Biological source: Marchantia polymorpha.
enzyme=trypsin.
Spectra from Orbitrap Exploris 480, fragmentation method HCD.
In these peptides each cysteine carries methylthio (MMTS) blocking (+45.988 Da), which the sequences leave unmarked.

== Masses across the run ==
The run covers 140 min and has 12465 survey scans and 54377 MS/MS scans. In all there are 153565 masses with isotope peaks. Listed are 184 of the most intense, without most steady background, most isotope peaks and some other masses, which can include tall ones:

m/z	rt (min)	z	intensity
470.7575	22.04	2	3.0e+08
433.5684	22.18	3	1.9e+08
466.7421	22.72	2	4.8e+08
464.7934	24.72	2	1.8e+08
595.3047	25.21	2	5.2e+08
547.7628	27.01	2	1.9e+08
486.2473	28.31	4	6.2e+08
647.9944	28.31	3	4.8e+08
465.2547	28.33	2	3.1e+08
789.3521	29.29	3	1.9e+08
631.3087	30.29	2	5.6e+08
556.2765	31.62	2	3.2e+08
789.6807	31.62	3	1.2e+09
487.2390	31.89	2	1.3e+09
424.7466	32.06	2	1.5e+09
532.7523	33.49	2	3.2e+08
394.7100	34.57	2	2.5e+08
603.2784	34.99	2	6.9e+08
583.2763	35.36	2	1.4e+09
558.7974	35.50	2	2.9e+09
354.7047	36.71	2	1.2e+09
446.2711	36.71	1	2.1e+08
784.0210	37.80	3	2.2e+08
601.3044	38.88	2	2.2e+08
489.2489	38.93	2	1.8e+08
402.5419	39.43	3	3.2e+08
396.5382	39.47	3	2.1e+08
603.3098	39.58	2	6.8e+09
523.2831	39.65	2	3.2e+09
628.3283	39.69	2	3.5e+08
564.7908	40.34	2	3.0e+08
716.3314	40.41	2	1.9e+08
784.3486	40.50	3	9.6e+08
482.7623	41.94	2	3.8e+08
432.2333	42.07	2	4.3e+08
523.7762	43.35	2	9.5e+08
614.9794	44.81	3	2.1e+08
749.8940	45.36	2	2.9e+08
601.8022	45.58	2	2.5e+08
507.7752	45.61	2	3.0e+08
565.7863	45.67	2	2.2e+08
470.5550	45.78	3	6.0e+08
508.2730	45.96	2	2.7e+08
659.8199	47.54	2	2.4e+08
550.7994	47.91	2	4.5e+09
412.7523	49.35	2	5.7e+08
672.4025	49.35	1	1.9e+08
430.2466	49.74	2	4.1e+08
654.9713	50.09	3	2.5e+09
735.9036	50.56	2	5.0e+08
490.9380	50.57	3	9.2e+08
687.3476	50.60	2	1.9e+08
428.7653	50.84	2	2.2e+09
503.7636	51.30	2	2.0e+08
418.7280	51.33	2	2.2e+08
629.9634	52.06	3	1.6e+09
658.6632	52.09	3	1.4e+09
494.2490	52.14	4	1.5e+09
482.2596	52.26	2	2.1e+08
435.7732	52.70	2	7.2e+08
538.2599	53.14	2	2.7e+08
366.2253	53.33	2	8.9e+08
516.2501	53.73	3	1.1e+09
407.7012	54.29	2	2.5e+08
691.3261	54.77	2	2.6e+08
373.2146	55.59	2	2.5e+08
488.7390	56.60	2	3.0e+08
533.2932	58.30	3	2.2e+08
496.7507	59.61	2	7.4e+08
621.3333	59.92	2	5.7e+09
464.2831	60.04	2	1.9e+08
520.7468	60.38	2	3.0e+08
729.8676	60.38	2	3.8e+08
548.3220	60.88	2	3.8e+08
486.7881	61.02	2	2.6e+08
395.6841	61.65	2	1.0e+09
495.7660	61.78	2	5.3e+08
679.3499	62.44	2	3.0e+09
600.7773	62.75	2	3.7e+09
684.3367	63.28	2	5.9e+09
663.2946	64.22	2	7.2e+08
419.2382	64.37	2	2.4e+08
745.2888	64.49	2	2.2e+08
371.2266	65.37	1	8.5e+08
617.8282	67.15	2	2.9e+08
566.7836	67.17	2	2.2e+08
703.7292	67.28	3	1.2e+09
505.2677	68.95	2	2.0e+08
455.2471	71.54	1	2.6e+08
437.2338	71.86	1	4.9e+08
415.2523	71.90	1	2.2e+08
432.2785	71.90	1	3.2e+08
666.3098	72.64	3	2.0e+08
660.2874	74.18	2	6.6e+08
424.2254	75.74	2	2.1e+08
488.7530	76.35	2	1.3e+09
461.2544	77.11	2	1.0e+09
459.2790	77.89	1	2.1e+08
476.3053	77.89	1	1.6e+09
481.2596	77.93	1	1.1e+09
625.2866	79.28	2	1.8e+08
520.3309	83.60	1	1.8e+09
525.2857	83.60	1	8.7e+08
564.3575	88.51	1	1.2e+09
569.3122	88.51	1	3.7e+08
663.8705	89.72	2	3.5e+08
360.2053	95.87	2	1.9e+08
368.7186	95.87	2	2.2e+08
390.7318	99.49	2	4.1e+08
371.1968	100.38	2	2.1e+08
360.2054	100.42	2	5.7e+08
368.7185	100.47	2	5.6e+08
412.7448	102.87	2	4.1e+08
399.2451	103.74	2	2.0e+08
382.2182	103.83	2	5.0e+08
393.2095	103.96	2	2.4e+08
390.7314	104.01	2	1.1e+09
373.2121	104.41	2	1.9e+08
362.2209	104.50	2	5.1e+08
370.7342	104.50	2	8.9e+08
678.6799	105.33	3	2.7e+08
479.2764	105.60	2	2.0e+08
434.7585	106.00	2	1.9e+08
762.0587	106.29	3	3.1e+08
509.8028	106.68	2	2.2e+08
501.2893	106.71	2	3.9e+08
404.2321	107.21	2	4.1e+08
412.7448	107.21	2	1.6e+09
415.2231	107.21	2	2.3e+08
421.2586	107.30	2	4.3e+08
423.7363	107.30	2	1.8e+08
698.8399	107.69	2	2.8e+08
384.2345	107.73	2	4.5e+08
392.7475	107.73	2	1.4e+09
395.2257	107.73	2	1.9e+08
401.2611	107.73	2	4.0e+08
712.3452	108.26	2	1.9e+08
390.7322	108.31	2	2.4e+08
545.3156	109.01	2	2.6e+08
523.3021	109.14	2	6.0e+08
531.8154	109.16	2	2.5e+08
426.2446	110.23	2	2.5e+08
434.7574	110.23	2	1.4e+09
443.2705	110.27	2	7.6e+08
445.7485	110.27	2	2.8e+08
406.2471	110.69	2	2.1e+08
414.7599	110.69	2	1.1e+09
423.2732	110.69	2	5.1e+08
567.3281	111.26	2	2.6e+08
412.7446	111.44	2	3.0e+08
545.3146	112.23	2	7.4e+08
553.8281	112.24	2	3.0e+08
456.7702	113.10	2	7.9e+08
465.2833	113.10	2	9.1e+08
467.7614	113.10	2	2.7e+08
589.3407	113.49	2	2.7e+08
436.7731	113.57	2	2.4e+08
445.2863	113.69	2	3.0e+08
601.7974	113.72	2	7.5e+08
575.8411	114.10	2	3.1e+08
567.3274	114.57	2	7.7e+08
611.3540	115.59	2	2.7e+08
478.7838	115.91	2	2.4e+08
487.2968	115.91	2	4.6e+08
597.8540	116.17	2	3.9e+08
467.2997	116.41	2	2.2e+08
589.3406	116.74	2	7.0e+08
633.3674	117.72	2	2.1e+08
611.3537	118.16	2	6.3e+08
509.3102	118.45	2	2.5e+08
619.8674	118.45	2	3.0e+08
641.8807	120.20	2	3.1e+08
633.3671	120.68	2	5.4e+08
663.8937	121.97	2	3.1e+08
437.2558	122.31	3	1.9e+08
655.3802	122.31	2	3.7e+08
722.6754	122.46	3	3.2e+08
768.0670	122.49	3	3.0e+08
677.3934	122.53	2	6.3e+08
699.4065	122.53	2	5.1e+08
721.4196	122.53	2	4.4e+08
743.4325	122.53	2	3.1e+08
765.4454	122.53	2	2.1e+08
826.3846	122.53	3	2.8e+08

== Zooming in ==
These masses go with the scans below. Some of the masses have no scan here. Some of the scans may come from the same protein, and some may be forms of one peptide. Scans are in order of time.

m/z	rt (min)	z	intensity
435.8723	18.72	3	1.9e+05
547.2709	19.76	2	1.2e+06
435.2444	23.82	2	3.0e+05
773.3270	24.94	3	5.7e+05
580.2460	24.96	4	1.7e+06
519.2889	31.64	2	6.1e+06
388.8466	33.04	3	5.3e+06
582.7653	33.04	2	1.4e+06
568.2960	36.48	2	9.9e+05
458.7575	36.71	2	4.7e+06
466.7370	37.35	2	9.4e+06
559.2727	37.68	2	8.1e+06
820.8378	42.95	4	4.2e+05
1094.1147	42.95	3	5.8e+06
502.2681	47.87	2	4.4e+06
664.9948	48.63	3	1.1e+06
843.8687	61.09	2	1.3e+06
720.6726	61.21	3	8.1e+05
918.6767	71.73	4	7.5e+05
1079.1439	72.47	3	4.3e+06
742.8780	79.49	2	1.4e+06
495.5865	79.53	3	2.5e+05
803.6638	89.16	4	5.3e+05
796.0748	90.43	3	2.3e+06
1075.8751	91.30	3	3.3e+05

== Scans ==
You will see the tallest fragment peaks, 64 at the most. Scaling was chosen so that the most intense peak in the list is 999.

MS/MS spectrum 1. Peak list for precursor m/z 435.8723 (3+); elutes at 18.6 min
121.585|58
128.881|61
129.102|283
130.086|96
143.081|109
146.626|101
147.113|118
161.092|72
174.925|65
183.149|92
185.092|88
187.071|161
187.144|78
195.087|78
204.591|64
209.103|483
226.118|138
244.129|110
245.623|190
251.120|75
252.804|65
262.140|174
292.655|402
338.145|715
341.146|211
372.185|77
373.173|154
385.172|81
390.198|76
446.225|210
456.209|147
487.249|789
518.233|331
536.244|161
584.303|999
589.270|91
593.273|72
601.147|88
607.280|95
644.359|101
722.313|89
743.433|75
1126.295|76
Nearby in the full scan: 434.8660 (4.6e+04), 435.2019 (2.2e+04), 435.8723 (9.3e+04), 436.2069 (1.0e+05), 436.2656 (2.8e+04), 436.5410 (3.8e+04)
Proposed peptide: AHEPTADPPQDK, very strong, 99%
From: a variant or close relative of Uncharacterized protein (MARPO_0081s0068, A0A2R6WKH0)
Annotation:
129.102	y1-H2O
130.086	y1-NH3
147.113	y1
187.071	int(AD)
209.103	b2
226.118	int(PQ)
244.129	y4++
262.140	y2
292.655	y5++
338.145	b3
341.146	int(PQD)
372.185	y3-H2O
373.173	y3-NH3
385.172	int(PTAD)
390.198	y3
487.249	y4
518.233	b5-H2O
536.244	b5
584.303	y5
589.270	b6-H2O
607.280	b6
722.313	b7

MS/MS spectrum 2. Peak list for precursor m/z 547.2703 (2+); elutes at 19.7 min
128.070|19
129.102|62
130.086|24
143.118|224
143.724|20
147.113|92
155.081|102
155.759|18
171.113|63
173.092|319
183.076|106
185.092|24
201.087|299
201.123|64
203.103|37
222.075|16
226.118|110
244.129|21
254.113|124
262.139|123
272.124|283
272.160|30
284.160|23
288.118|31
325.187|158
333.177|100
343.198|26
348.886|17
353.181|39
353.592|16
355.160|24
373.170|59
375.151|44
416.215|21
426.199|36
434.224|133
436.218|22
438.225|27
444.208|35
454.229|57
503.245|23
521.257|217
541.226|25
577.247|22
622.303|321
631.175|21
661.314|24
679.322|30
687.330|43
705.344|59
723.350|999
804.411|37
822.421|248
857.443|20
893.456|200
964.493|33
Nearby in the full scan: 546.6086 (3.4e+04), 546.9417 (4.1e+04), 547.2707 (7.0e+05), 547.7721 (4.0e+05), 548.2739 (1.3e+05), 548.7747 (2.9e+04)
Proposed peptide: EAAVTTSTADK, very strong, 99%
From: a variant or close relative of Uncharacterized protein (MARPO_0081s0068, A0A2R6WKH0)
Annotation:
129.102	y1-H2O
130.086	y1-NH3
143.118	int(AV-CO)
147.113	y1
171.113	int(AV)
173.092	a2
183.076	b2-H2O
185.092	int(TT-H2O)
201.087	b2
201.123	int(VT)
203.103	int(TT)
244.129	a3
254.113	b3-H2O
262.139	y2
272.124	b3
272.160	int(AVT)
288.118	int(TAD)
333.177	y3
343.198	int(AAVT)
353.181	b4-H2O
375.151	int(STAD)
416.215	y4-H2O
434.224	y4
438.225	y9-H2O++
454.229	b5-H2O
503.245	y5-H2O
521.257	y5
622.303	y6
705.344	y7-H2O
723.350	y7
804.411	y8-H2O
822.421	y8
893.456	y9
964.493	y10

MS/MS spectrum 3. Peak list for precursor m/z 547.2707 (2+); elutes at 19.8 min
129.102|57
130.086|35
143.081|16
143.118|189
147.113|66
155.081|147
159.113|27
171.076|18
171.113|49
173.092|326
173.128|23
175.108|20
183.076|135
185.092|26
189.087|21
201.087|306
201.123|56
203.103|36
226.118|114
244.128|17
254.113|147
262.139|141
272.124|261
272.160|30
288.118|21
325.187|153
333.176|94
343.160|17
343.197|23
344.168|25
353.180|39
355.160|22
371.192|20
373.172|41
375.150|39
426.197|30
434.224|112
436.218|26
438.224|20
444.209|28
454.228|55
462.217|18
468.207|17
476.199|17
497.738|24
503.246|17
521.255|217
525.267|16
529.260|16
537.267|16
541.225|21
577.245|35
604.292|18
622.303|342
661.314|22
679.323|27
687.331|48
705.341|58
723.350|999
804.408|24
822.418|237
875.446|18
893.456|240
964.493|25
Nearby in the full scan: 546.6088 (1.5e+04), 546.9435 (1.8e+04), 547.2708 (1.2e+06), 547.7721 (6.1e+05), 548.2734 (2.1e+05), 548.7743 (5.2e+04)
Same precursor as scan 2 and at about the same time. Shared peaks include scan 2's y3, y4, y5, y6, y7, y8, y9 and y10.
Proposed peptide: EAAVTTSTADK, very strong, 99%
From: a variant or close relative of Uncharacterized protein (MARPO_0081s0068, A0A2R6WKH0)
Annotation:
129.102	y1-H2O
130.086	y1-NH3
143.081	int(AA)
143.118	int(AV-CO)
147.113	y1
171.076	int(TS-H2O)
171.113	int(AV)
173.092	a2
173.128	int(VT-CO)
175.108	int(TT-CO)
183.076	b2-H2O
185.092	int(TT-H2O)
189.087	int(TS)
201.087	b2
201.123	int(VT)
203.103	int(TT)
244.128	a3
254.113	b3-H2O
262.139	y2
272.124	b3
272.160	int(AVT)
288.118	int(TAD)
333.176	y3
343.197	a4
353.180	b4-H2O
371.192	b4
375.150	int(STAD)
434.224	y4
438.224	y9-H2O++
454.228	b5-H2O
503.246	y5-H2O
521.255	y5
604.292	y6-H2O
622.303	y6
705.341	y7-H2O
723.350	y7
804.408	y8-H2O
822.418	y8
875.446	y9-H2O
893.456	y9
964.493	y10

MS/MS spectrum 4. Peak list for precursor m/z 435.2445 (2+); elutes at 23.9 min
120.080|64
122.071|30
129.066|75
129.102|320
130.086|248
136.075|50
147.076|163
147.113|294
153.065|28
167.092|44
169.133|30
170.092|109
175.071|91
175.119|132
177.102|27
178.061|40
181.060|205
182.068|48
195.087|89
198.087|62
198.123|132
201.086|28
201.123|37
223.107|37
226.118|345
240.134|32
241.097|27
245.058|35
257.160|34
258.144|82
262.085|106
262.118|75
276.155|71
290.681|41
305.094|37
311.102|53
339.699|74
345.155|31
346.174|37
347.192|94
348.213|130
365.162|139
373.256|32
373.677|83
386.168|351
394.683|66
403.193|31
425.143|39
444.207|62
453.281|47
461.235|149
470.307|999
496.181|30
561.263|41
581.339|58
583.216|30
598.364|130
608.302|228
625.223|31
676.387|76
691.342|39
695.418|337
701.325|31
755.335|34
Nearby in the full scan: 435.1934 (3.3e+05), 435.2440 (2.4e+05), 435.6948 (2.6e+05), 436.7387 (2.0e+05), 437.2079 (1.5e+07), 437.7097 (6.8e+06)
Proposed peptide: SSPQPVVR, very strong, 99%
From: Uncharacterized protein (MARPO_0081s0068, A0A2R6WKH0)
Annotation:
147.076	a2
175.071	b2
175.119	y1
257.160	y2-NH3
339.699	y6-NH3++
348.213	y6++
373.256	y3
453.281	y4-NH3
470.307	y4
581.339	y5-NH3
598.364	y5
695.418	y6

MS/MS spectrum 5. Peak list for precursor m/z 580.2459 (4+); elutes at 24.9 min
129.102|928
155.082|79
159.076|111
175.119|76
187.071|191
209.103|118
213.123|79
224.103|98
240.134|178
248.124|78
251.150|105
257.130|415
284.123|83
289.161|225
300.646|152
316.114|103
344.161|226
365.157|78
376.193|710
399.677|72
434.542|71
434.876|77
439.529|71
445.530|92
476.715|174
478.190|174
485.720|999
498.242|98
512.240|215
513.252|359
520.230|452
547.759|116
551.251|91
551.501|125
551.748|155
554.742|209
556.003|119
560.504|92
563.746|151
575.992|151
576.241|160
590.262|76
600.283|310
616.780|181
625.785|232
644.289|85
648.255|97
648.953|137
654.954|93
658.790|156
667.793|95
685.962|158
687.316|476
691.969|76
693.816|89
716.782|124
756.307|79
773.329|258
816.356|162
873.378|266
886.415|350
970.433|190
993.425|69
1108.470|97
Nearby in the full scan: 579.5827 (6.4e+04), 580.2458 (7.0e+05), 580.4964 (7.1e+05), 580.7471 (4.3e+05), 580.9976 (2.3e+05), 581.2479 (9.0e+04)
Proposed peptide: KEGEEAELHASS[+79.9663]PGESSHSGGR, strong, 95%
From: Uncharacterized protein (MARPO_0081s0068, A0A2R6WKH0)
Annotation:
155.082	int(PG)
159.076	int(AS)
175.119	y1
187.071	int(EG)
209.103	int(HA)
240.134	b2-H2O
248.124	y5-H2O++
251.150	int(LH)
257.130	y5++
284.123	int(PGE)
289.161	y3
300.646	y6++
316.114	int(EGE)
344.161	y7++
376.193	y4
399.677	y8-H2O++
476.715	y10-H2O++
478.190	y14+++
485.720	y10++
512.240	b9++
513.252	y5
520.230	y11-H3PO4++
547.759	b10++
563.746	y12-H3PO4++
575.992	prec-NH3++++
576.241	prec-NH3++++ iso1
600.283	y6
625.785	b12-H3PO4++
644.289	b6
648.255	y13++
667.793	y14-H3PO4++
687.316	y7
716.782	y14++
756.307	b7-NH3
773.329	b7
816.356	y8
873.378	y9
886.415	b8
970.433	y10

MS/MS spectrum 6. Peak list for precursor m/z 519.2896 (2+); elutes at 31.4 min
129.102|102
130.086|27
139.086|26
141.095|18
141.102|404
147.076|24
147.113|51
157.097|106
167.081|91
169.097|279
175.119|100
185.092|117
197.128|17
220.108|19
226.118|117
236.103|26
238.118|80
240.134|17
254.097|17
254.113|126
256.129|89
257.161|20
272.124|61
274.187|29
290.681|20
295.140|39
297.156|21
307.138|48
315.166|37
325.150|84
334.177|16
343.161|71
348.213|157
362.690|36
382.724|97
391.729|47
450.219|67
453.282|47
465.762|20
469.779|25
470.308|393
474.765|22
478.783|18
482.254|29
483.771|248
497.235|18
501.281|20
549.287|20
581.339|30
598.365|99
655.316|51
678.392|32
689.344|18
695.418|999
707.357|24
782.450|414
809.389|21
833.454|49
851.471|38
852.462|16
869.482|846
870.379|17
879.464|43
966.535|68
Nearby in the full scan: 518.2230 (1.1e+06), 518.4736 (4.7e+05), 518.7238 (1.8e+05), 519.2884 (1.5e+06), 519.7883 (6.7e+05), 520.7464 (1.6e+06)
Compared with scan 4, this peptide measures about 168.09 Da heavier. The peaks in common include that scan's y1, y4, y5, y6 and y6++. Moved by the same mass: that scan's b2 to 343.161 (b4 here).
Proposed peptide: APSSPQPVVR, very strong, 99%
From: Uncharacterized protein (MARPO_0081s0068, A0A2R6WKH0)
Annotation:
141.102	a2
157.097	int(PS-CO)
167.081	int(PS-H2O)
169.097	b2
175.119	y1
185.092	int(PS)
197.128	int(PV)
226.118	int(PQ)
238.118	b3-H2O
254.113	int(PSS-H2O)
256.129	b3
257.161	y2-NH3
272.124	int(PSS)
274.187	y2
315.166	a4
325.150	b4-H2O
343.161	b4
348.213	y6++
382.724	y7-H2O++
391.729	y7++
453.282	y4-NH3
470.308	y4
474.765	y9-H2O++
483.771	y9++
497.235	int(PSSPQ)
581.339	y5-NH3
598.365	y5
678.392	y6-NH3
695.418	y6
782.450	y7
851.471	y8-H2O
852.462	y8-NH3
869.482	y8
966.535	y9

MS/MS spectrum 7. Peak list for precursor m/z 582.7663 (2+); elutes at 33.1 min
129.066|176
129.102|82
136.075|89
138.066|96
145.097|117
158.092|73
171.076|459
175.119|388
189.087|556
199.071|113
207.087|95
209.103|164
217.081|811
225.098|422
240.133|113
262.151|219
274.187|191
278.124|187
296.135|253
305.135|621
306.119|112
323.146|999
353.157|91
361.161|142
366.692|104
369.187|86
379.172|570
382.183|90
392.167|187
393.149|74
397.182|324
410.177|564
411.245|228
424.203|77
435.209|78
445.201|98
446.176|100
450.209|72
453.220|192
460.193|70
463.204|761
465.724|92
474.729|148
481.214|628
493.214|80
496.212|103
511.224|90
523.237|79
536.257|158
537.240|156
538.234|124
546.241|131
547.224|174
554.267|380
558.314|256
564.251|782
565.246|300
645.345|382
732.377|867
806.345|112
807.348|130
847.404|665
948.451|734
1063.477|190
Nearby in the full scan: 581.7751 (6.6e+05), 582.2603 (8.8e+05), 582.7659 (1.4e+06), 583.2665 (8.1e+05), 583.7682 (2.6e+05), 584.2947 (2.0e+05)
Proposed peptide: TDTDSSFHVR, very strong, 99%
From: Uncharacterized protein (MARPO_0081s0068, A0A2R6WKH0)
Annotation:
158.092	y1-NH3
175.119	y1
189.087	a2
199.071	b2-H2O
217.081	b2
274.187	y2
366.692	y6++
411.245	y3
424.203	y7++
446.176	b8++
465.724	y8-H2O++
474.729	y8++
523.237	y9-H2O++
558.314	y4
645.345	y5
732.377	y6
847.404	y7
948.451	y8
1063.477	y9

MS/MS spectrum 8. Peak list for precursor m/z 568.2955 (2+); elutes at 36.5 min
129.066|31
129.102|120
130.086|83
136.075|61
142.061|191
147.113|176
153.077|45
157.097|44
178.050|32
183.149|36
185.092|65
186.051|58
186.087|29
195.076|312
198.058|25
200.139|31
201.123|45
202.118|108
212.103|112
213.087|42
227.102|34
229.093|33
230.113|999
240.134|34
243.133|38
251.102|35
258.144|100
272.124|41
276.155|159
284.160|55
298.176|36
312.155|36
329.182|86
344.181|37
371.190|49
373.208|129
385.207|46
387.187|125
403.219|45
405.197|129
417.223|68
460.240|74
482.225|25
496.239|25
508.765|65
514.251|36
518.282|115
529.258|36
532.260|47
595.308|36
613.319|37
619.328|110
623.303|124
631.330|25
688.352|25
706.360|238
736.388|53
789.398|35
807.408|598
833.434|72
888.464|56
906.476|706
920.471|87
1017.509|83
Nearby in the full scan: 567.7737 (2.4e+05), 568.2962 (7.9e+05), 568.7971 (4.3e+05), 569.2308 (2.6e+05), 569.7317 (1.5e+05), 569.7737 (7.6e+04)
Proposed peptide: TQVTSTLEEK, very strong, 99%
From: a variant or close relative of Uncharacterized protein (MARPO_0081s0068, A0A2R6WKH0)
Annotation:
129.102	y1-H2O
130.086	y1-NH3
147.113	y1
201.123	int(VT)
202.118	a2
212.103	b2-H2O
213.087	b2-NH3
230.113	b2
243.133	int(LE)
258.144	y2-H2O
276.155	y2
312.155	b3-NH3
329.182	b3
344.181	int(TLE)
387.187	y3-H2O
403.219	int(TSTL)
405.197	y3
508.765	y9-H2O++
518.282	y4
619.328	y5
688.352	y6-H2O
706.360	y6
789.398	y7-H2O
807.408	y7
888.464	y8-H2O
906.476	y8
1017.509	y9-NH3

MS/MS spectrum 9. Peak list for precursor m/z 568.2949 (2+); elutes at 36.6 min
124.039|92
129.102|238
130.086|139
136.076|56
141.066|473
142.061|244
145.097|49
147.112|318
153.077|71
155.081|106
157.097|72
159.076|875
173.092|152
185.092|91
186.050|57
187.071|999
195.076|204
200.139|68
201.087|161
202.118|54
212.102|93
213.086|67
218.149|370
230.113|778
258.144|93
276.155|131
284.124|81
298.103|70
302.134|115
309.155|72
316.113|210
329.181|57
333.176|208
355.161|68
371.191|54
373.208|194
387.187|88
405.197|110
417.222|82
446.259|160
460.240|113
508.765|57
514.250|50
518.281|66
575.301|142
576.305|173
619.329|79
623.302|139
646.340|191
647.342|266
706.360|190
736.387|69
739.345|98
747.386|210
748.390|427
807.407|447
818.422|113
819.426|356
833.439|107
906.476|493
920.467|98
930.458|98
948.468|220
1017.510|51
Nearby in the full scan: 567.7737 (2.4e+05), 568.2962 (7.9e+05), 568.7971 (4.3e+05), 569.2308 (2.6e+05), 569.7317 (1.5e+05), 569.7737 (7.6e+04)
Same precursor as scan 8 and at about the same time. Shared peaks include that scan's y1, y2, y3, y4, y5, y6, y7 and y8.
Proposed peptide: TQVTSTLEEK, very strong, 99%
From: a variant or close relative of Uncharacterized protein (MARPO_0081s0068, A0A2R6WKH0)
Annotation:
129.102	y1-H2O
130.086	y1-NH3
147.112	y1
202.118	a2
212.102	b2-H2O
213.086	b2-NH3
230.113	b2
258.144	y2-H2O
276.155	y2
329.181	b3
387.187	y3-H2O
405.197	y3
508.765	y9-H2O++
518.281	y4
619.329	y5
706.360	y6
807.407	y7
906.476	y8
1017.510	y9-NH3
Likely also present: GEEATAELDAK [z=2] - b2 187.071, y2 218.149, b3 316.113, y3 333.176, y4 446.259, y5 575.301, y6 646.340, y7 747.386, y8 818.422

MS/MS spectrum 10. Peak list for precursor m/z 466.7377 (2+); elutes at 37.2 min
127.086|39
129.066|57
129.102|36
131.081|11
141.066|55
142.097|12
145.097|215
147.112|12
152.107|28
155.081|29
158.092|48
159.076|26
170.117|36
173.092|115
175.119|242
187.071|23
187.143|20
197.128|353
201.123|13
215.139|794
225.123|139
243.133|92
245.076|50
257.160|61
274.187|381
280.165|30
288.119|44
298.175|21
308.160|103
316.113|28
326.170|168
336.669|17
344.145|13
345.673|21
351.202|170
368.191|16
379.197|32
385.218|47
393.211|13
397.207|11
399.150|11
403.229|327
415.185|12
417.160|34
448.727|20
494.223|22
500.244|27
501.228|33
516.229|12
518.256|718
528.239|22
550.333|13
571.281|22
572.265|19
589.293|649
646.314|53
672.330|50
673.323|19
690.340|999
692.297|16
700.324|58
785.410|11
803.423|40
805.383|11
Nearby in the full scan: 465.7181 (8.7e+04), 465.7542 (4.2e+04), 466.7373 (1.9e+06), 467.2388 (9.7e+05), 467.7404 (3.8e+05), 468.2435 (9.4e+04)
Proposed peptide: ELTADEVR, very strong, 99%
From: a variant or close relative of Uncharacterized protein (MARPO_0081s0068, A0A2R6WKH0)
Annotation:
145.097	int(TA-CO)
155.081	int(TA-H2O)
158.092	y1-NH3
159.076	int(AD-CO)
173.092	int(TA)
175.119	y1
187.071	int(AD)
215.139	a2
225.123	b2-H2O
243.133	b2
245.076	int(DE)
257.160	y2-NH3
274.187	y2
288.119	int(TAD)
316.113	int(ADE)
326.170	b3-H2O
336.669	y6-H2O++
344.145	int(DEV)
345.673	y6++
385.218	y3-H2O
393.211	y7-H2O++
397.207	b4-H2O
403.229	y3
415.185	int(ADEV)
417.160	int(TADE)
500.244	y4-H2O
501.228	y4-NH3
518.256	y4
571.281	y5-H2O
572.265	y5-NH3
589.293	y5
672.330	y6-H2O
690.340	y6
785.410	y7-H2O
803.423	y7

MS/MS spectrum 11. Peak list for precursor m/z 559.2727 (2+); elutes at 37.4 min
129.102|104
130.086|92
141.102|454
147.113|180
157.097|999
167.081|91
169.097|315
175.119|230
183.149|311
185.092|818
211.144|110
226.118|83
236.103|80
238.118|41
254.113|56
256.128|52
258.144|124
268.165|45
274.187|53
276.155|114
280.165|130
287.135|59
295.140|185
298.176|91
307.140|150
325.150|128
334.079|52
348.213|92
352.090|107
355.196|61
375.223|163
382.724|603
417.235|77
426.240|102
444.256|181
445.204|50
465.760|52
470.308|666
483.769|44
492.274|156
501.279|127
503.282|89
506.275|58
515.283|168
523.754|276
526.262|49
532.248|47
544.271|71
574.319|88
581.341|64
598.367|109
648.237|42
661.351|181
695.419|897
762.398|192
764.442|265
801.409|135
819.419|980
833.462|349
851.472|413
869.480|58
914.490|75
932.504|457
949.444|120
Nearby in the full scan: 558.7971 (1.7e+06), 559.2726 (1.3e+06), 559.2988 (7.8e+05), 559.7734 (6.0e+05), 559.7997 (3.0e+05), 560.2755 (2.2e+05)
Relative to scan 6, this peptide measures about 79.97 Da heavier. Recurring here: scan 6's b2, b3, y1, y2, y4, y5, y6 and y6++. Moved by the same mass, divided by the ion's charge: scan 6's y8 to 949.444, y9++ to 523.754.
Proposed peptide: APSS[+79.9663]PQPVVR, very strong, 99%
From: Uncharacterized protein (MARPO_0081s0068, A0A2R6WKH0)
Annotation:
141.102	a2
169.097	b2
175.119	y1
238.118	b3-H2O
256.128	b3
274.187	y2
325.150	b4-H3PO4
334.079	int(PSS[+79.9663]-H2O)
348.213	y6++
352.090	int(PSS[+79.9663])
382.724	y7-H3PO4++
426.240	y8-H3PO4++
470.308	y4
523.754	y9++
581.341	y5-NH3
598.367	y5
648.237	b6
695.419	y6
764.442	y7-H3PO4
851.472	y8-H3PO4
949.444	y8

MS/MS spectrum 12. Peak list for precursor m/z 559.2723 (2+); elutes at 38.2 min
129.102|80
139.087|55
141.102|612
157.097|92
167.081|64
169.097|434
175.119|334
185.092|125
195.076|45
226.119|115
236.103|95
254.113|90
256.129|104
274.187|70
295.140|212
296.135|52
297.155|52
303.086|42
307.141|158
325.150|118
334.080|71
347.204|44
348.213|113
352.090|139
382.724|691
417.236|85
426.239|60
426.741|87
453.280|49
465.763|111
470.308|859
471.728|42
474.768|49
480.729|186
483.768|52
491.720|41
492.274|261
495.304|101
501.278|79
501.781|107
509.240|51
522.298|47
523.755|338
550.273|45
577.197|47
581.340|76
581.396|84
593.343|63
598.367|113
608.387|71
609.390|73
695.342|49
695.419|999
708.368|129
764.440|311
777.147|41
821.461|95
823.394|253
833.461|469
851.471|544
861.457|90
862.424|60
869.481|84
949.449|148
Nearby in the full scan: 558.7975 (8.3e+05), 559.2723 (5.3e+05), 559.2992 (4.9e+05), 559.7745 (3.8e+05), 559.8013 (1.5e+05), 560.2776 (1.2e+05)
Same precursor as scan 11. Shared peaks include scan 11's y1, y2, y4, y5, y6, y6++, y8 and y9++.
Proposed peptide: APSS[+79.9663]PQPVVR, very strong, 99%
From: Uncharacterized protein (MARPO_0081s0068, A0A2R6WKH0)
Annotation:
141.102	a2
157.097	int(PS-CO)
167.081	int(PS-H2O)
169.097	b2
175.119	y1
185.092	int(PS)
226.119	int(PQ)
256.129	b3
274.187	y2
325.150	b4-H3PO4
334.080	int(PSS[+79.9663]-H2O)
348.213	y6++
352.090	int(PSS[+79.9663])
382.724	y7-H3PO4++
426.239	y8-H3PO4++
453.280	y4-NH3
470.308	y4
474.768	y9-H3PO4++
523.755	y9++
550.273	prec-H2O++
577.197	int(PSS[+79.9663]PQ)
581.340	y5-NH3
598.367	y5
695.419	y6
764.440	y7-H3PO4
851.471	y8-H3PO4
862.424	y7
949.449	y8

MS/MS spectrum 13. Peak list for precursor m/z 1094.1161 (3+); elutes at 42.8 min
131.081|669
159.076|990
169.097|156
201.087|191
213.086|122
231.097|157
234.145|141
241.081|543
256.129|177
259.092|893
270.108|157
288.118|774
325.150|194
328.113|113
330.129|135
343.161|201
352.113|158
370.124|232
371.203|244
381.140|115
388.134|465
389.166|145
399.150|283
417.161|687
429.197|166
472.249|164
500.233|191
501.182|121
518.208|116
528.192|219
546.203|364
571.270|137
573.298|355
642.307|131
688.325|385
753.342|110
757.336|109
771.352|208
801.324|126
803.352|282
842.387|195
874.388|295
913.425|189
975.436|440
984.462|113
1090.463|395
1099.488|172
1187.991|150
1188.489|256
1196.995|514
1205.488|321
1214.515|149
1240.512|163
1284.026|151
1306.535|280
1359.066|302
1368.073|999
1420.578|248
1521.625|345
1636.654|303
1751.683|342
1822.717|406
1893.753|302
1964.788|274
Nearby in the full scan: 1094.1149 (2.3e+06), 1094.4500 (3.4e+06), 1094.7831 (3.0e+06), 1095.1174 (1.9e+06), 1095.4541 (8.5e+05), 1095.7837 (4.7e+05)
Proposed peptide: SAEEEPASSPTTEAAADDTNTDDTADDTTHSK, very strong, 99%
From: a variant or close relative of Uncharacterized protein (MARPO_0081s0068, A0A2R6WKH0)
Annotation:
131.081	a2
159.076	b2
169.097	int(PA)
201.087	int(AE)
213.086	int(TE-H2O)
231.097	int(TE)
234.145	y2
241.081	int(EE-H2O)
256.129	int(PAS)
259.092	int(EE)
270.108	b3-H2O
288.118	b3
330.129	int(AEE)
343.161	int(PASS)
370.124	int(EEE-H2O)
371.203	y3
388.134	int(EEE)
389.166	a4
399.150	b4-H2O
417.161	b4
429.197	int(PTTE)
472.249	y4
500.233	int(PTTEA)
518.208	a5
528.192	b5-H2O
546.203	b5
571.270	int(PTTEAA)
573.298	y5
688.325	y6
801.324	b8
803.352	y7
874.388	y8
975.436	y9
1090.463	y10
1187.991	y23-H2O++
1188.489	y23-NH3++
1196.995	y23++
1205.488	y11
1240.512	y24++
1284.026	y25++
1306.535	y12
1359.066	y27-H2O++
1368.073	y27++
1420.578	y13
1521.625	y14
1636.654	y15
1751.683	y16
1822.717	y17
1893.753	y18
1964.788	y19

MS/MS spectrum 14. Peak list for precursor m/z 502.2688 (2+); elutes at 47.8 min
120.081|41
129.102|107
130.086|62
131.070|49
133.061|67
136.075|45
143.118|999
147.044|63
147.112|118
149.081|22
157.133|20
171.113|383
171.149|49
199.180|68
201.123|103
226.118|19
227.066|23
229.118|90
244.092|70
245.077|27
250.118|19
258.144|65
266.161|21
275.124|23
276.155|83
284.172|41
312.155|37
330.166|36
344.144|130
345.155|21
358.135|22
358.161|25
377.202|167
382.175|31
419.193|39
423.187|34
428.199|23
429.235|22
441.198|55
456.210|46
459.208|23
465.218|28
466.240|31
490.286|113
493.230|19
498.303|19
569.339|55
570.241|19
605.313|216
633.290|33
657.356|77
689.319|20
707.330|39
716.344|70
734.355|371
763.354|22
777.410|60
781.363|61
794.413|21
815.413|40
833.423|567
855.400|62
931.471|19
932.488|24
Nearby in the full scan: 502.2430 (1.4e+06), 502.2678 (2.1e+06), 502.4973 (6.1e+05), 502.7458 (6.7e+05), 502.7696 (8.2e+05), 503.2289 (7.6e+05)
Proposed peptide: AVVEDLTEK, very strong, 99%
From: a variant or close relative of Uncharacterized protein (MARPO_0081s0068, A0A2R6WKH0)
Annotation:
129.102	y1-H2O
130.086	y1-NH3
143.118	a2
147.112	y1
171.113	b2
201.123	int(VE-CO)
227.066	int(ED-H2O)
229.118	int(VE)
245.077	int(ED)
258.144	y2-H2O
276.155	y2
312.155	int(DLT-H2O)
330.166	int(DLT)
344.144	int(VED)
358.161	int(EDL)
377.202	y3
459.208	int(EDLT)
490.286	y4
605.313	y5
716.344	y6-H2O
734.355	y6
815.413	y7-H2O
833.423	y7
932.488	y8

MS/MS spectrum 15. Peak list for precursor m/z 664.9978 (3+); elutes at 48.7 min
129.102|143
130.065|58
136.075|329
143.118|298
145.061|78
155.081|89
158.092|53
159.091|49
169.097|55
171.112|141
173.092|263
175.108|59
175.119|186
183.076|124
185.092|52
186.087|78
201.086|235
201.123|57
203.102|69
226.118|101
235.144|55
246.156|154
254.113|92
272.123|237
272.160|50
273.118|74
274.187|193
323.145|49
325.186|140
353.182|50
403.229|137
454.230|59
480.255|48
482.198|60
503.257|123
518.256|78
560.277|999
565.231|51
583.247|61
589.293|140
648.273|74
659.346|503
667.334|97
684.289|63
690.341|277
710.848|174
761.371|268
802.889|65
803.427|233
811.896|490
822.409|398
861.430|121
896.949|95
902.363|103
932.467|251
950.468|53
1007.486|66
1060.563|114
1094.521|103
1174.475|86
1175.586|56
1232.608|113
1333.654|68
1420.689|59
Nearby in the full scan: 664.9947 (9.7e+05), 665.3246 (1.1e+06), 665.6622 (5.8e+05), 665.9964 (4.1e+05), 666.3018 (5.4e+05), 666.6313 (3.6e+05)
Relative to scan 10, this peptide measures about 1060.51 Da heavier. Shared peaks include that scan's y1, y2, y3, y4, y5, y6 and y7.
Proposed peptide: EAAVTTSTGDKELTADEVR, strong, 90%
From: a variant or close relative of Uncharacterized protein (MARPO_0081s0068, A0A2R6WKH0)
Annotation:
143.118	int(AV-CO)
158.092	y1-NH3
171.112	int(AV)
173.092	a2
175.108	int(TT-CO)
175.119	y1
183.076	b2-H2O
185.092	int(TT-H2O)
201.086	b2
201.123	int(VT)
203.102	int(TT)
254.113	b3-H2O
272.123	b3
272.160	int(AVT)
274.187	y2
353.182	b4-H2O
403.229	y3
454.230	b5-H2O
518.256	y4
589.293	y5
667.334	y12++
690.341	y6
710.848	y13++
761.371	b8
802.889	y15-H2O++
803.427	y7
811.896	y15++
861.430	y16++
896.949	y17++
932.467	y8
1060.563	y9
1175.586	y10
1232.608	y11
1333.654	y12
1420.689	y13

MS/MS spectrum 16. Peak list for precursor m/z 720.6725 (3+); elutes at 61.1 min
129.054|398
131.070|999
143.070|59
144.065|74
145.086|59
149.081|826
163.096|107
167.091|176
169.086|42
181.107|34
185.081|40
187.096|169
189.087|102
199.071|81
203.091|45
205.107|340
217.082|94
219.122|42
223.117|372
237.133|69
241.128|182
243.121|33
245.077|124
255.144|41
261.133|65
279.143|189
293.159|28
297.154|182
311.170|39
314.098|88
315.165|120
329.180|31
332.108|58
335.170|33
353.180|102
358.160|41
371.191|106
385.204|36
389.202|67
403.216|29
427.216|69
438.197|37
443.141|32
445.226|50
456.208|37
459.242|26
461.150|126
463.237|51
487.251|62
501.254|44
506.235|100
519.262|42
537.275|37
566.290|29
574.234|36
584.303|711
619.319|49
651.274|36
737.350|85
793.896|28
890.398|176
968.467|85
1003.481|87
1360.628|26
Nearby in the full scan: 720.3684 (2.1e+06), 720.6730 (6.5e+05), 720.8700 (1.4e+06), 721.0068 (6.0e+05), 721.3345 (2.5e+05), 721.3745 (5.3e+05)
Proposed peptide: DTDEILPAAHEPTADPPQDK, strong, 90%
From: a variant or close relative of Uncharacterized protein (MARPO_0081s0068, A0A2R6WKH0)
Annotation:
189.087	a2
199.071	b2-H2O
217.082	b2
314.098	b3-H2O
332.108	b3
358.160	int(DEI)
438.197	int(DPPQ)
443.141	b4-H2O
461.150	b4
487.251	y4
506.235	int(PAAHE)
566.290	y5-H2O
574.234	b5
584.303	y5
737.350	y14++
793.896	y15++
968.467	y9

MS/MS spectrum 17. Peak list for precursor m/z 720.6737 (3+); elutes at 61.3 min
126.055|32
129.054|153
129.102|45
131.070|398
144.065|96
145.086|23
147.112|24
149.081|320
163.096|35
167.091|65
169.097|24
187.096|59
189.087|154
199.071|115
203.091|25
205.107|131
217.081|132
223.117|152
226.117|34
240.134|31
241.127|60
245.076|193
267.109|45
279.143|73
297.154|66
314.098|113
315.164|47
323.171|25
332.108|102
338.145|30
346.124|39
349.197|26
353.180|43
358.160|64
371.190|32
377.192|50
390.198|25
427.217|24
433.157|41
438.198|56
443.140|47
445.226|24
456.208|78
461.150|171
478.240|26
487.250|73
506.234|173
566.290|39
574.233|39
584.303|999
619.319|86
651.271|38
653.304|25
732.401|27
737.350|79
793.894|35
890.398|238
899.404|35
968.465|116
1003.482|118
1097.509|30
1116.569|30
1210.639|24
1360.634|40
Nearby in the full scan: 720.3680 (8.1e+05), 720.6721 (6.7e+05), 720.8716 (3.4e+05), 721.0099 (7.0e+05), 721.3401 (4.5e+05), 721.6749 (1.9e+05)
The same precursor as scan 16 and at about the same time. Recurring here: that scan's b3, b4, b5, y4, y5, y9, y14++ and y15++.
Proposed peptide: DTDEILPAAHEPTADPPQDK, very strong, 99%
From: a variant or close relative of Uncharacterized protein (MARPO_0081s0068, A0A2R6WKH0)
Annotation:
129.102	y1-H2O
147.112	y1
169.097	int(PA)
189.087	a2
199.071	b2-H2O
217.081	b2
226.117	int(PQ)
240.134	int(PAA)
245.076	int(DE)
267.109	int(HE)
314.098	b3-H2O
323.171	int(PPQ)
332.108	b3
338.145	int(AHE)
346.124	int(TDE)
358.160	int(DEI)
377.192	int(PAAH)
390.198	y3
433.157	a4
438.198	int(DPPQ)
443.140	b4-H2O
461.150	b4
487.250	y4
506.234	int(PAAHE)
566.290	y5-H2O
574.233	b5
584.303	y5
653.304	y12++
737.350	y14++
793.894	y15++
968.465	y9
1097.509	y10

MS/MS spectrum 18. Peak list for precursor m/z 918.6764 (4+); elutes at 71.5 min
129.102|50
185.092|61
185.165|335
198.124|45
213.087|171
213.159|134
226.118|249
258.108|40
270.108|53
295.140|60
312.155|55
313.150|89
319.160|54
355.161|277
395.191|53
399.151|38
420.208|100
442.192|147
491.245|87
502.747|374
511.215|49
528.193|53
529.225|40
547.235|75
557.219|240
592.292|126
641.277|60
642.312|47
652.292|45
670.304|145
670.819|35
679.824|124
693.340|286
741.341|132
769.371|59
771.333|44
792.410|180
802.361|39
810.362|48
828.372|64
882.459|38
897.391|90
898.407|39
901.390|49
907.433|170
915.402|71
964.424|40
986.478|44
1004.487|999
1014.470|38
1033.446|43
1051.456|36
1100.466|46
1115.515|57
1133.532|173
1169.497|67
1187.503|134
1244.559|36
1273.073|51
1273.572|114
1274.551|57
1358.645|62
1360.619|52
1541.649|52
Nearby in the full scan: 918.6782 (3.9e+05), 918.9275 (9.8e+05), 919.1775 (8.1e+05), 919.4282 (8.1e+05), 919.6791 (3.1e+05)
Proposed peptide: VIPSQEDIASSPGDEEIKEDSSPQEPDVTTATGDK, strong, 90%
From: a variant or close relative of Uncharacterized protein (MARPO_0081s0068, A0A2R6WKH0)
Annotation:
129.102	y1-H2O
185.092	int(PS)
185.165	a2
198.124	int(PQ-CO)
213.087	int(PD)
213.159	b2
226.118	int(PQ)
258.108	int(QE)
270.108	int(PGD)
295.140	int(PSQ-H2O)
312.155	int(PDV)
313.150	int(PSQ)
319.160	y3
355.161	int(PQE)
399.151	int(PGDE)
420.208	y4
442.192	int(PSQE)
491.245	y5
502.747	y10++
528.193	int(PGDEE)
557.219	int(PSQED)
592.292	y6
641.277	int(PGDEEI)
670.304	int(PSQEDI)
670.819	y13-H2O++
679.824	y13++
693.340	y7
769.371	b7
792.410	y8
882.459	b8
907.433	y9
986.478	y10-H2O
1004.487	y10
1115.515	y11-H2O
1133.532	y11
1244.559	y12-NH3
1273.073	y24++
1273.572	y24++ iso1
1358.645	y13

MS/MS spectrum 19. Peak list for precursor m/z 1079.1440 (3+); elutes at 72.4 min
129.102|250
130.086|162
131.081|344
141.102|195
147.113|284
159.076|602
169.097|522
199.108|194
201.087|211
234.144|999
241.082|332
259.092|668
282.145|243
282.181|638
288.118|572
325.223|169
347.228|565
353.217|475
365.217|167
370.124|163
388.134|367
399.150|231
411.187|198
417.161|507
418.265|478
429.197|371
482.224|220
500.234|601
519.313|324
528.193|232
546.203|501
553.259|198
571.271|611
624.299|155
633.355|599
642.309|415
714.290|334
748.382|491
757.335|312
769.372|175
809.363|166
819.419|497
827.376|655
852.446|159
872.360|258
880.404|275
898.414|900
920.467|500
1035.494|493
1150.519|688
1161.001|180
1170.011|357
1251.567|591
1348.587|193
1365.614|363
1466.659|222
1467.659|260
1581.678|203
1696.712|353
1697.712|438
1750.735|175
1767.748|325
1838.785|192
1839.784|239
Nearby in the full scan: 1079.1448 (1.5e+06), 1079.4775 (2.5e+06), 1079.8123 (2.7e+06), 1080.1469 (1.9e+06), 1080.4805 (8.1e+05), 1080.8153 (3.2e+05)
Proposed peptide: SAEEEPALAPTTEAAADDTNTDDTADNTALSK, very strong, 99%
From: a variant or close relative of Uncharacterized protein (MARPO_0081s0068, A0A2R6WKH0)
Annotation:
129.102	y1-H2O
130.086	y1-NH3
131.081	a2
141.102	int(PA-CO)
147.113	y1
159.076	b2
169.097	int(PA)
199.108	int(PT)
201.087	int(AE)
234.144	y2
241.082	int(EE-H2O)
259.092	int(EE)
282.181	int(PAL)
288.118	b3
347.228	y3
353.217	int(PALA)
370.124	int(EEE-H2O)
388.134	int(EEE)
399.150	b4-H2O
417.161	b4
418.265	y4
429.197	int(PTTE)
500.234	int(PTTEA)
519.313	y5
528.193	b5-H2O
546.203	b5
571.271	int(PTTEAA)
633.355	y6
714.290	b7
748.382	y7
809.363	b8-H2O
819.419	y8
827.376	b8
880.404	b9-H2O
898.414	b9
920.467	y9
1035.494	y10
1150.519	y11
1161.001	y23-NH3++
1251.567	y12
1348.587	y13-NH3
1365.614	y13
1466.659	y14
1467.659	y14 iso1
1581.678	y15
1696.712	y16
1697.712	y16 iso1
1750.735	y17-NH3
1767.748	y17
1838.785	y18
1839.784	y18 iso1

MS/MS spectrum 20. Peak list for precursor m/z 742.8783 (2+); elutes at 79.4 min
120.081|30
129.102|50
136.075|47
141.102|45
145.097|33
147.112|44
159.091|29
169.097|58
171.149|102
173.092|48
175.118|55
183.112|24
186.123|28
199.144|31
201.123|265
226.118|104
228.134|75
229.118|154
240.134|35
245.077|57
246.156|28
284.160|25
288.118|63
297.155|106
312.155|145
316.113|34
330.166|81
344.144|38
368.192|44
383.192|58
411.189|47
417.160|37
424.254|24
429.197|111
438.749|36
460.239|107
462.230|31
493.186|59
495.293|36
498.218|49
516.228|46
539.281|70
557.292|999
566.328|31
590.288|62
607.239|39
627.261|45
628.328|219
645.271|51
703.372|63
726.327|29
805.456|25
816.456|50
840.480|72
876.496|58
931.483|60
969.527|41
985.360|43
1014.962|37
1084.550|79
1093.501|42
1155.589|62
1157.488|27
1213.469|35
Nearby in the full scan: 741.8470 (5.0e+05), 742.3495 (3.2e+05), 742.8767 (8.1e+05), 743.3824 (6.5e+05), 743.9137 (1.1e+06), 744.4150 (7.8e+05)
Proposed peptide: DLTADEVLAPPSEK, very strong, 99%
From: a variant or close relative of Uncharacterized protein (MARPO_0081s0068, A0A2R6WKH0)
Annotation:
129.102	y1-H2O
141.102	int(AP-CO)
145.097	int(TA-CO)
147.112	y1
169.097	int(AP)
173.092	int(TA)
201.123	a2
229.118	b2
245.077	int(DE)
288.118	int(TAD)
312.155	b3-H2O
316.113	int(ADE)
330.166	b3
344.144	int(DEV)
383.192	b4-H2O
411.189	int(PPSE)
417.160	int(TADE)
460.239	y4
498.218	b5-H2O
516.228	b5
539.281	y5-H2O
557.292	y5
627.261	b6-H2O
628.328	y6
645.271	b6
726.327	b7-H2O
840.480	y8
969.527	y9
1084.550	y10
1155.589	y11

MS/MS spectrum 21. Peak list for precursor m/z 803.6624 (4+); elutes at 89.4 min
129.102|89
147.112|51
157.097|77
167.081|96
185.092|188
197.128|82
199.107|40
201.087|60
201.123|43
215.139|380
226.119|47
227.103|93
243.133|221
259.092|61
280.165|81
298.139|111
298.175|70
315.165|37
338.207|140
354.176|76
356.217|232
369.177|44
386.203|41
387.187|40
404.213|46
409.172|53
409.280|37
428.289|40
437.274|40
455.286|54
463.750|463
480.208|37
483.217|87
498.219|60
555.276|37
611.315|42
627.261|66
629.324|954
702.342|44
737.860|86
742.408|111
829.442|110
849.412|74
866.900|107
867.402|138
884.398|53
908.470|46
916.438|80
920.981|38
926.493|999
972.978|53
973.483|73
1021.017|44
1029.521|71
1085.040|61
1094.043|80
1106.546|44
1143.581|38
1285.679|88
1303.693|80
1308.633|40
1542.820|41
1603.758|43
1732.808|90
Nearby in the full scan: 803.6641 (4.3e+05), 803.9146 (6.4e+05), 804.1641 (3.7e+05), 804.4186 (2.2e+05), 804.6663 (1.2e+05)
Proposed peptide: EILVPAHVEDTVKEPEAAEEVPSIPQQEK, strong, 90%
From: a variant or close relative of Uncharacterized protein (MARPO_0081s0068, A0A2R6WKH0)
Annotation:
129.102	y1-H2O
147.112	y1
157.097	int(PS-CO)
167.081	int(PS-H2O)
185.092	int(PS)
197.128	int(VP)
199.107	int(EP-CO)
201.087	int(EA)
201.123	int(TV)
215.139	a2
226.119	int(PQ)
227.103	int(EP)
243.133	b2
259.092	int(EE)
280.165	int(PSI-H2O)
298.139	int(PEA)
298.175	int(PSI)
315.165	y5++
338.207	b3-H2O
354.176	int(PQQ)
356.217	b3
369.177	int(PEAA)
386.203	y3-H2O
387.187	y3-NH3
404.213	y3
437.274	b4-H2O
455.286	b4
463.750	y8++
483.217	int(PQQE)
498.219	int(PEAAE)
611.315	y5-H2O
627.261	int(PEAAEE)
629.324	y5
742.408	y6
829.442	y7
926.493	y8
1021.017	b19-NH3++
1029.521	b19++
1085.040	b20-H2O++
1094.043	b20++
1143.581	b21++
1285.679	b12-H2O
1303.693	b12
1542.820	b14-H2O

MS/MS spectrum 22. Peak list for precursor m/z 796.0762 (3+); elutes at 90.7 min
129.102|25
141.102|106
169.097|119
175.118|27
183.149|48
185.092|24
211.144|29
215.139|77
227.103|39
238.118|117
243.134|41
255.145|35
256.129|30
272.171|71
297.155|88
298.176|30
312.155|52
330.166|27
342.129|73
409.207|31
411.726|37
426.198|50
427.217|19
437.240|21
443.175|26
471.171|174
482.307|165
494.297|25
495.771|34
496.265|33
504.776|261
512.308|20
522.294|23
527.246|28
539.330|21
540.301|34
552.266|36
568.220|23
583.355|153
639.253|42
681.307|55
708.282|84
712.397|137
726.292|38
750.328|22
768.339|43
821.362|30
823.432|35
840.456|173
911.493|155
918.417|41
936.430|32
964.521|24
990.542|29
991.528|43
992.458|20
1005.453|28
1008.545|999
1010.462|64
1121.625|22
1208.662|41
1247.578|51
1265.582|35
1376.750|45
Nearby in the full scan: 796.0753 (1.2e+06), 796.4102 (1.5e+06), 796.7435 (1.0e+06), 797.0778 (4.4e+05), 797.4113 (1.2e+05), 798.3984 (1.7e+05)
Proposed peptide: EISPLPEDEPASIPAQETPLPR, very strong, 99%
From: a variant or close relative of Uncharacterized protein (MARPO_0081s0068, A0A2R6WKH0)
Annotation:
141.102	int(PA-CO)
169.097	int(PA)
175.118	y1
183.149	int(PL-CO)
185.092	int(SP)
211.144	int(PL)
215.139	a2
227.103	int(PE)
238.118	int(PAS-H2O)
243.134	b2
255.145	y2-NH3
256.129	int(PAS)
272.171	y2
297.155	int(PAQ)
298.176	int(ISP)
312.155	b3-H2O
330.166	b3
342.129	int(PED)
409.207	b4-H2O
411.726	y7-H2O++
426.198	int(PAQE)
427.217	b4
437.240	int(PLPE)
471.171	int(PEDE)
482.307	y4
495.771	y9-H2O++
496.265	y9-NH3++
504.776	y9++
512.308	a5
522.294	b5-H2O
527.246	int(PAQET)
540.301	b5
552.266	int(PLPED)
568.220	int(PEDEP)
583.355	y5
681.307	int(PLPEDE)
712.397	y6
823.432	y7-NH3
840.456	y7
911.493	y8
990.542	y9-H2O
992.458	b9-H2O
1008.545	y9
1010.462	b9
1121.625	y10
1208.662	y11
1247.578	b12-H2O
1265.582	b12
1376.750	y13

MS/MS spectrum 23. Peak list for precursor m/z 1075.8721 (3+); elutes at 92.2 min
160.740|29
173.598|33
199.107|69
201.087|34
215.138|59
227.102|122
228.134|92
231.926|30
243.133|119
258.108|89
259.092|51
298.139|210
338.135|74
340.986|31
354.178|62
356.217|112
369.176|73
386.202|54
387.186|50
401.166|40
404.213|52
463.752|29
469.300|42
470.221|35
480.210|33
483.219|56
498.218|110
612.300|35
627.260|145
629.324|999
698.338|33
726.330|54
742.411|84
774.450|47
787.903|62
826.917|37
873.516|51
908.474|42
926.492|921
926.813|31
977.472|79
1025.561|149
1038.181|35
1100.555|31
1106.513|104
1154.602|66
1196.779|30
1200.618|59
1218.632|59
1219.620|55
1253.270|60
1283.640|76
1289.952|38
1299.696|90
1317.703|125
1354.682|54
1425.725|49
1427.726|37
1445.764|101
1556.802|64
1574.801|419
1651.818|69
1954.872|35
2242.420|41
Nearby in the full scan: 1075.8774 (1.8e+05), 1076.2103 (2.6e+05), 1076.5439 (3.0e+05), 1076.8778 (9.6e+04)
Proposed peptide: EIILPAHVEDTVQEPEAAEEVPSIPQQEK, very strong, 99%
From: a variant or close relative of Uncharacterized protein (MARPO_0081s0068, A0A2R6WKH0)
Annotation:
199.107	int(EP-CO)
201.087	int(EA)
215.138	a2
227.102	int(EP)
228.134	int(VQ)
243.133	b2
258.108	int(QE)
259.092	int(EE)
298.139	int(PEA)
354.178	int(PQQ)
356.217	b3
369.176	int(PEAA)
386.202	y3-H2O
387.186	y3-NH3
401.166	int(EAAE)
404.213	y3
463.752	y8++
469.300	b4
483.219	int(PQQE)
498.218	int(PEAAE)
612.300	y5-NH3
627.260	int(PEAAEE)
629.324	y5
742.411	y6
774.450	b7
787.903	b14++
873.516	b8
908.474	y8-H2O
926.492	y8
1025.561	y9
1154.602	y10
1200.618	b11-H2O
1218.632	b11
1283.640	y11
1299.696	b12-H2O
1317.703	b12
1354.682	y12
1425.725	y13
1445.764	b13
1556.802	b14-H2O
1574.801	b14
1651.818	y15

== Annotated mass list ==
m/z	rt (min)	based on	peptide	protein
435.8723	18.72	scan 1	AHEPTADPPQDK	a variant or close relative of Uncharacterized protein (A0A2R6WKH0)
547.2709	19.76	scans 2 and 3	EAAVTTSTADK	a variant or close relative of Uncharacterized protein (A0A2R6WKH0)
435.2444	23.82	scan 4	SSPQPVVR	Uncharacterized protein (A0A2R6WKH0)
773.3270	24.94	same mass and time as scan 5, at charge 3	KEGEEAELHASS[+79.9663]PGESSHSGGR	Uncharacterized protein (A0A2R6WKH0)
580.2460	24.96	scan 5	KEGEEAELHASS[+79.9663]PGESSHSGGR	Uncharacterized protein (A0A2R6WKH0)
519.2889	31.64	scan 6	APSSPQPVVR	Uncharacterized protein (A0A2R6WKH0)
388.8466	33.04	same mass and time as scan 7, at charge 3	TDTDSSFHVR	Uncharacterized protein (A0A2R6WKH0)
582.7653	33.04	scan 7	TDTDSSFHVR	Uncharacterized protein (A0A2R6WKH0)
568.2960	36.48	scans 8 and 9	TQVTSTLEEK	a variant or close relative of Uncharacterized protein (A0A2R6WKH0)
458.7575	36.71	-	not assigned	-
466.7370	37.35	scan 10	ELTADEVR	a variant or close relative of Uncharacterized protein (A0A2R6WKH0)
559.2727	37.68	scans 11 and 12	APSS[+79.9663]PQPVVR	Uncharacterized protein (A0A2R6WKH0)
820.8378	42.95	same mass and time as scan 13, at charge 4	SAEEEPASSPTTEAAADDTNTDDTADDTTHSK	a variant or close relative of Uncharacterized protein (A0A2R6WKH0)
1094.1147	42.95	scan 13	SAEEEPASSPTTEAAADDTNTDDTADDTTHSK	a variant or close relative of Uncharacterized protein (A0A2R6WKH0)
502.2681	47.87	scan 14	AVVEDLTEK	a variant or close relative of Uncharacterized protein (A0A2R6WKH0)
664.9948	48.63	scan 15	EAAVTTSTGDKELTADEVR	a variant or close relative of Uncharacterized protein (A0A2R6WKH0)
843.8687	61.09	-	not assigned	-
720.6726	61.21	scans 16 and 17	DTDEILPAAHEPTADPPQDK	a variant or close relative of Uncharacterized protein (A0A2R6WKH0)
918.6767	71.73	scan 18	VIPSQEDIASSPGDEEIKEDSSPQEPDVTTATGDK	a variant or close relative of Uncharacterized protein (A0A2R6WKH0)
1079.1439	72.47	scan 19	SAEEEPALAPTTEAAADDTNTDDTADNTALSK	a variant or close relative of Uncharacterized protein (A0A2R6WKH0)
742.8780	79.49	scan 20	DLTADEVLAPPSEK	a variant or close relative of Uncharacterized protein (A0A2R6WKH0)
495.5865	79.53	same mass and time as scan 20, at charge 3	DLTADEVLAPPSEK	a variant or close relative of Uncharacterized protein (A0A2R6WKH0)
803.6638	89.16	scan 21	EILVPAHVEDTVKEPEAAEEVPSIPQQEK	a variant or close relative of Uncharacterized protein (A0A2R6WKH0)
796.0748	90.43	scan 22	EISPLPEDEPASIPAQETPLPR	a variant or close relative of Uncharacterized protein (A0A2R6WKH0)
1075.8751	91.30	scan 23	EIILPAHVEDTVQEPEAAEEVPSIPQQEK	a variant or close relative of Uncharacterized protein (A0A2R6WKH0)

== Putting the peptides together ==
- Scans 1, 2, 3, 4, 5, 6, 7, 8, 9, 10, 11, 12, 13, 14, 15, 16, 17, 18, 19, 20, 21, 22 and 23: 18 peptides of Uncharacterized protein (MARPO_0081s0068, A0A2R6WKH0) or of its close relatives.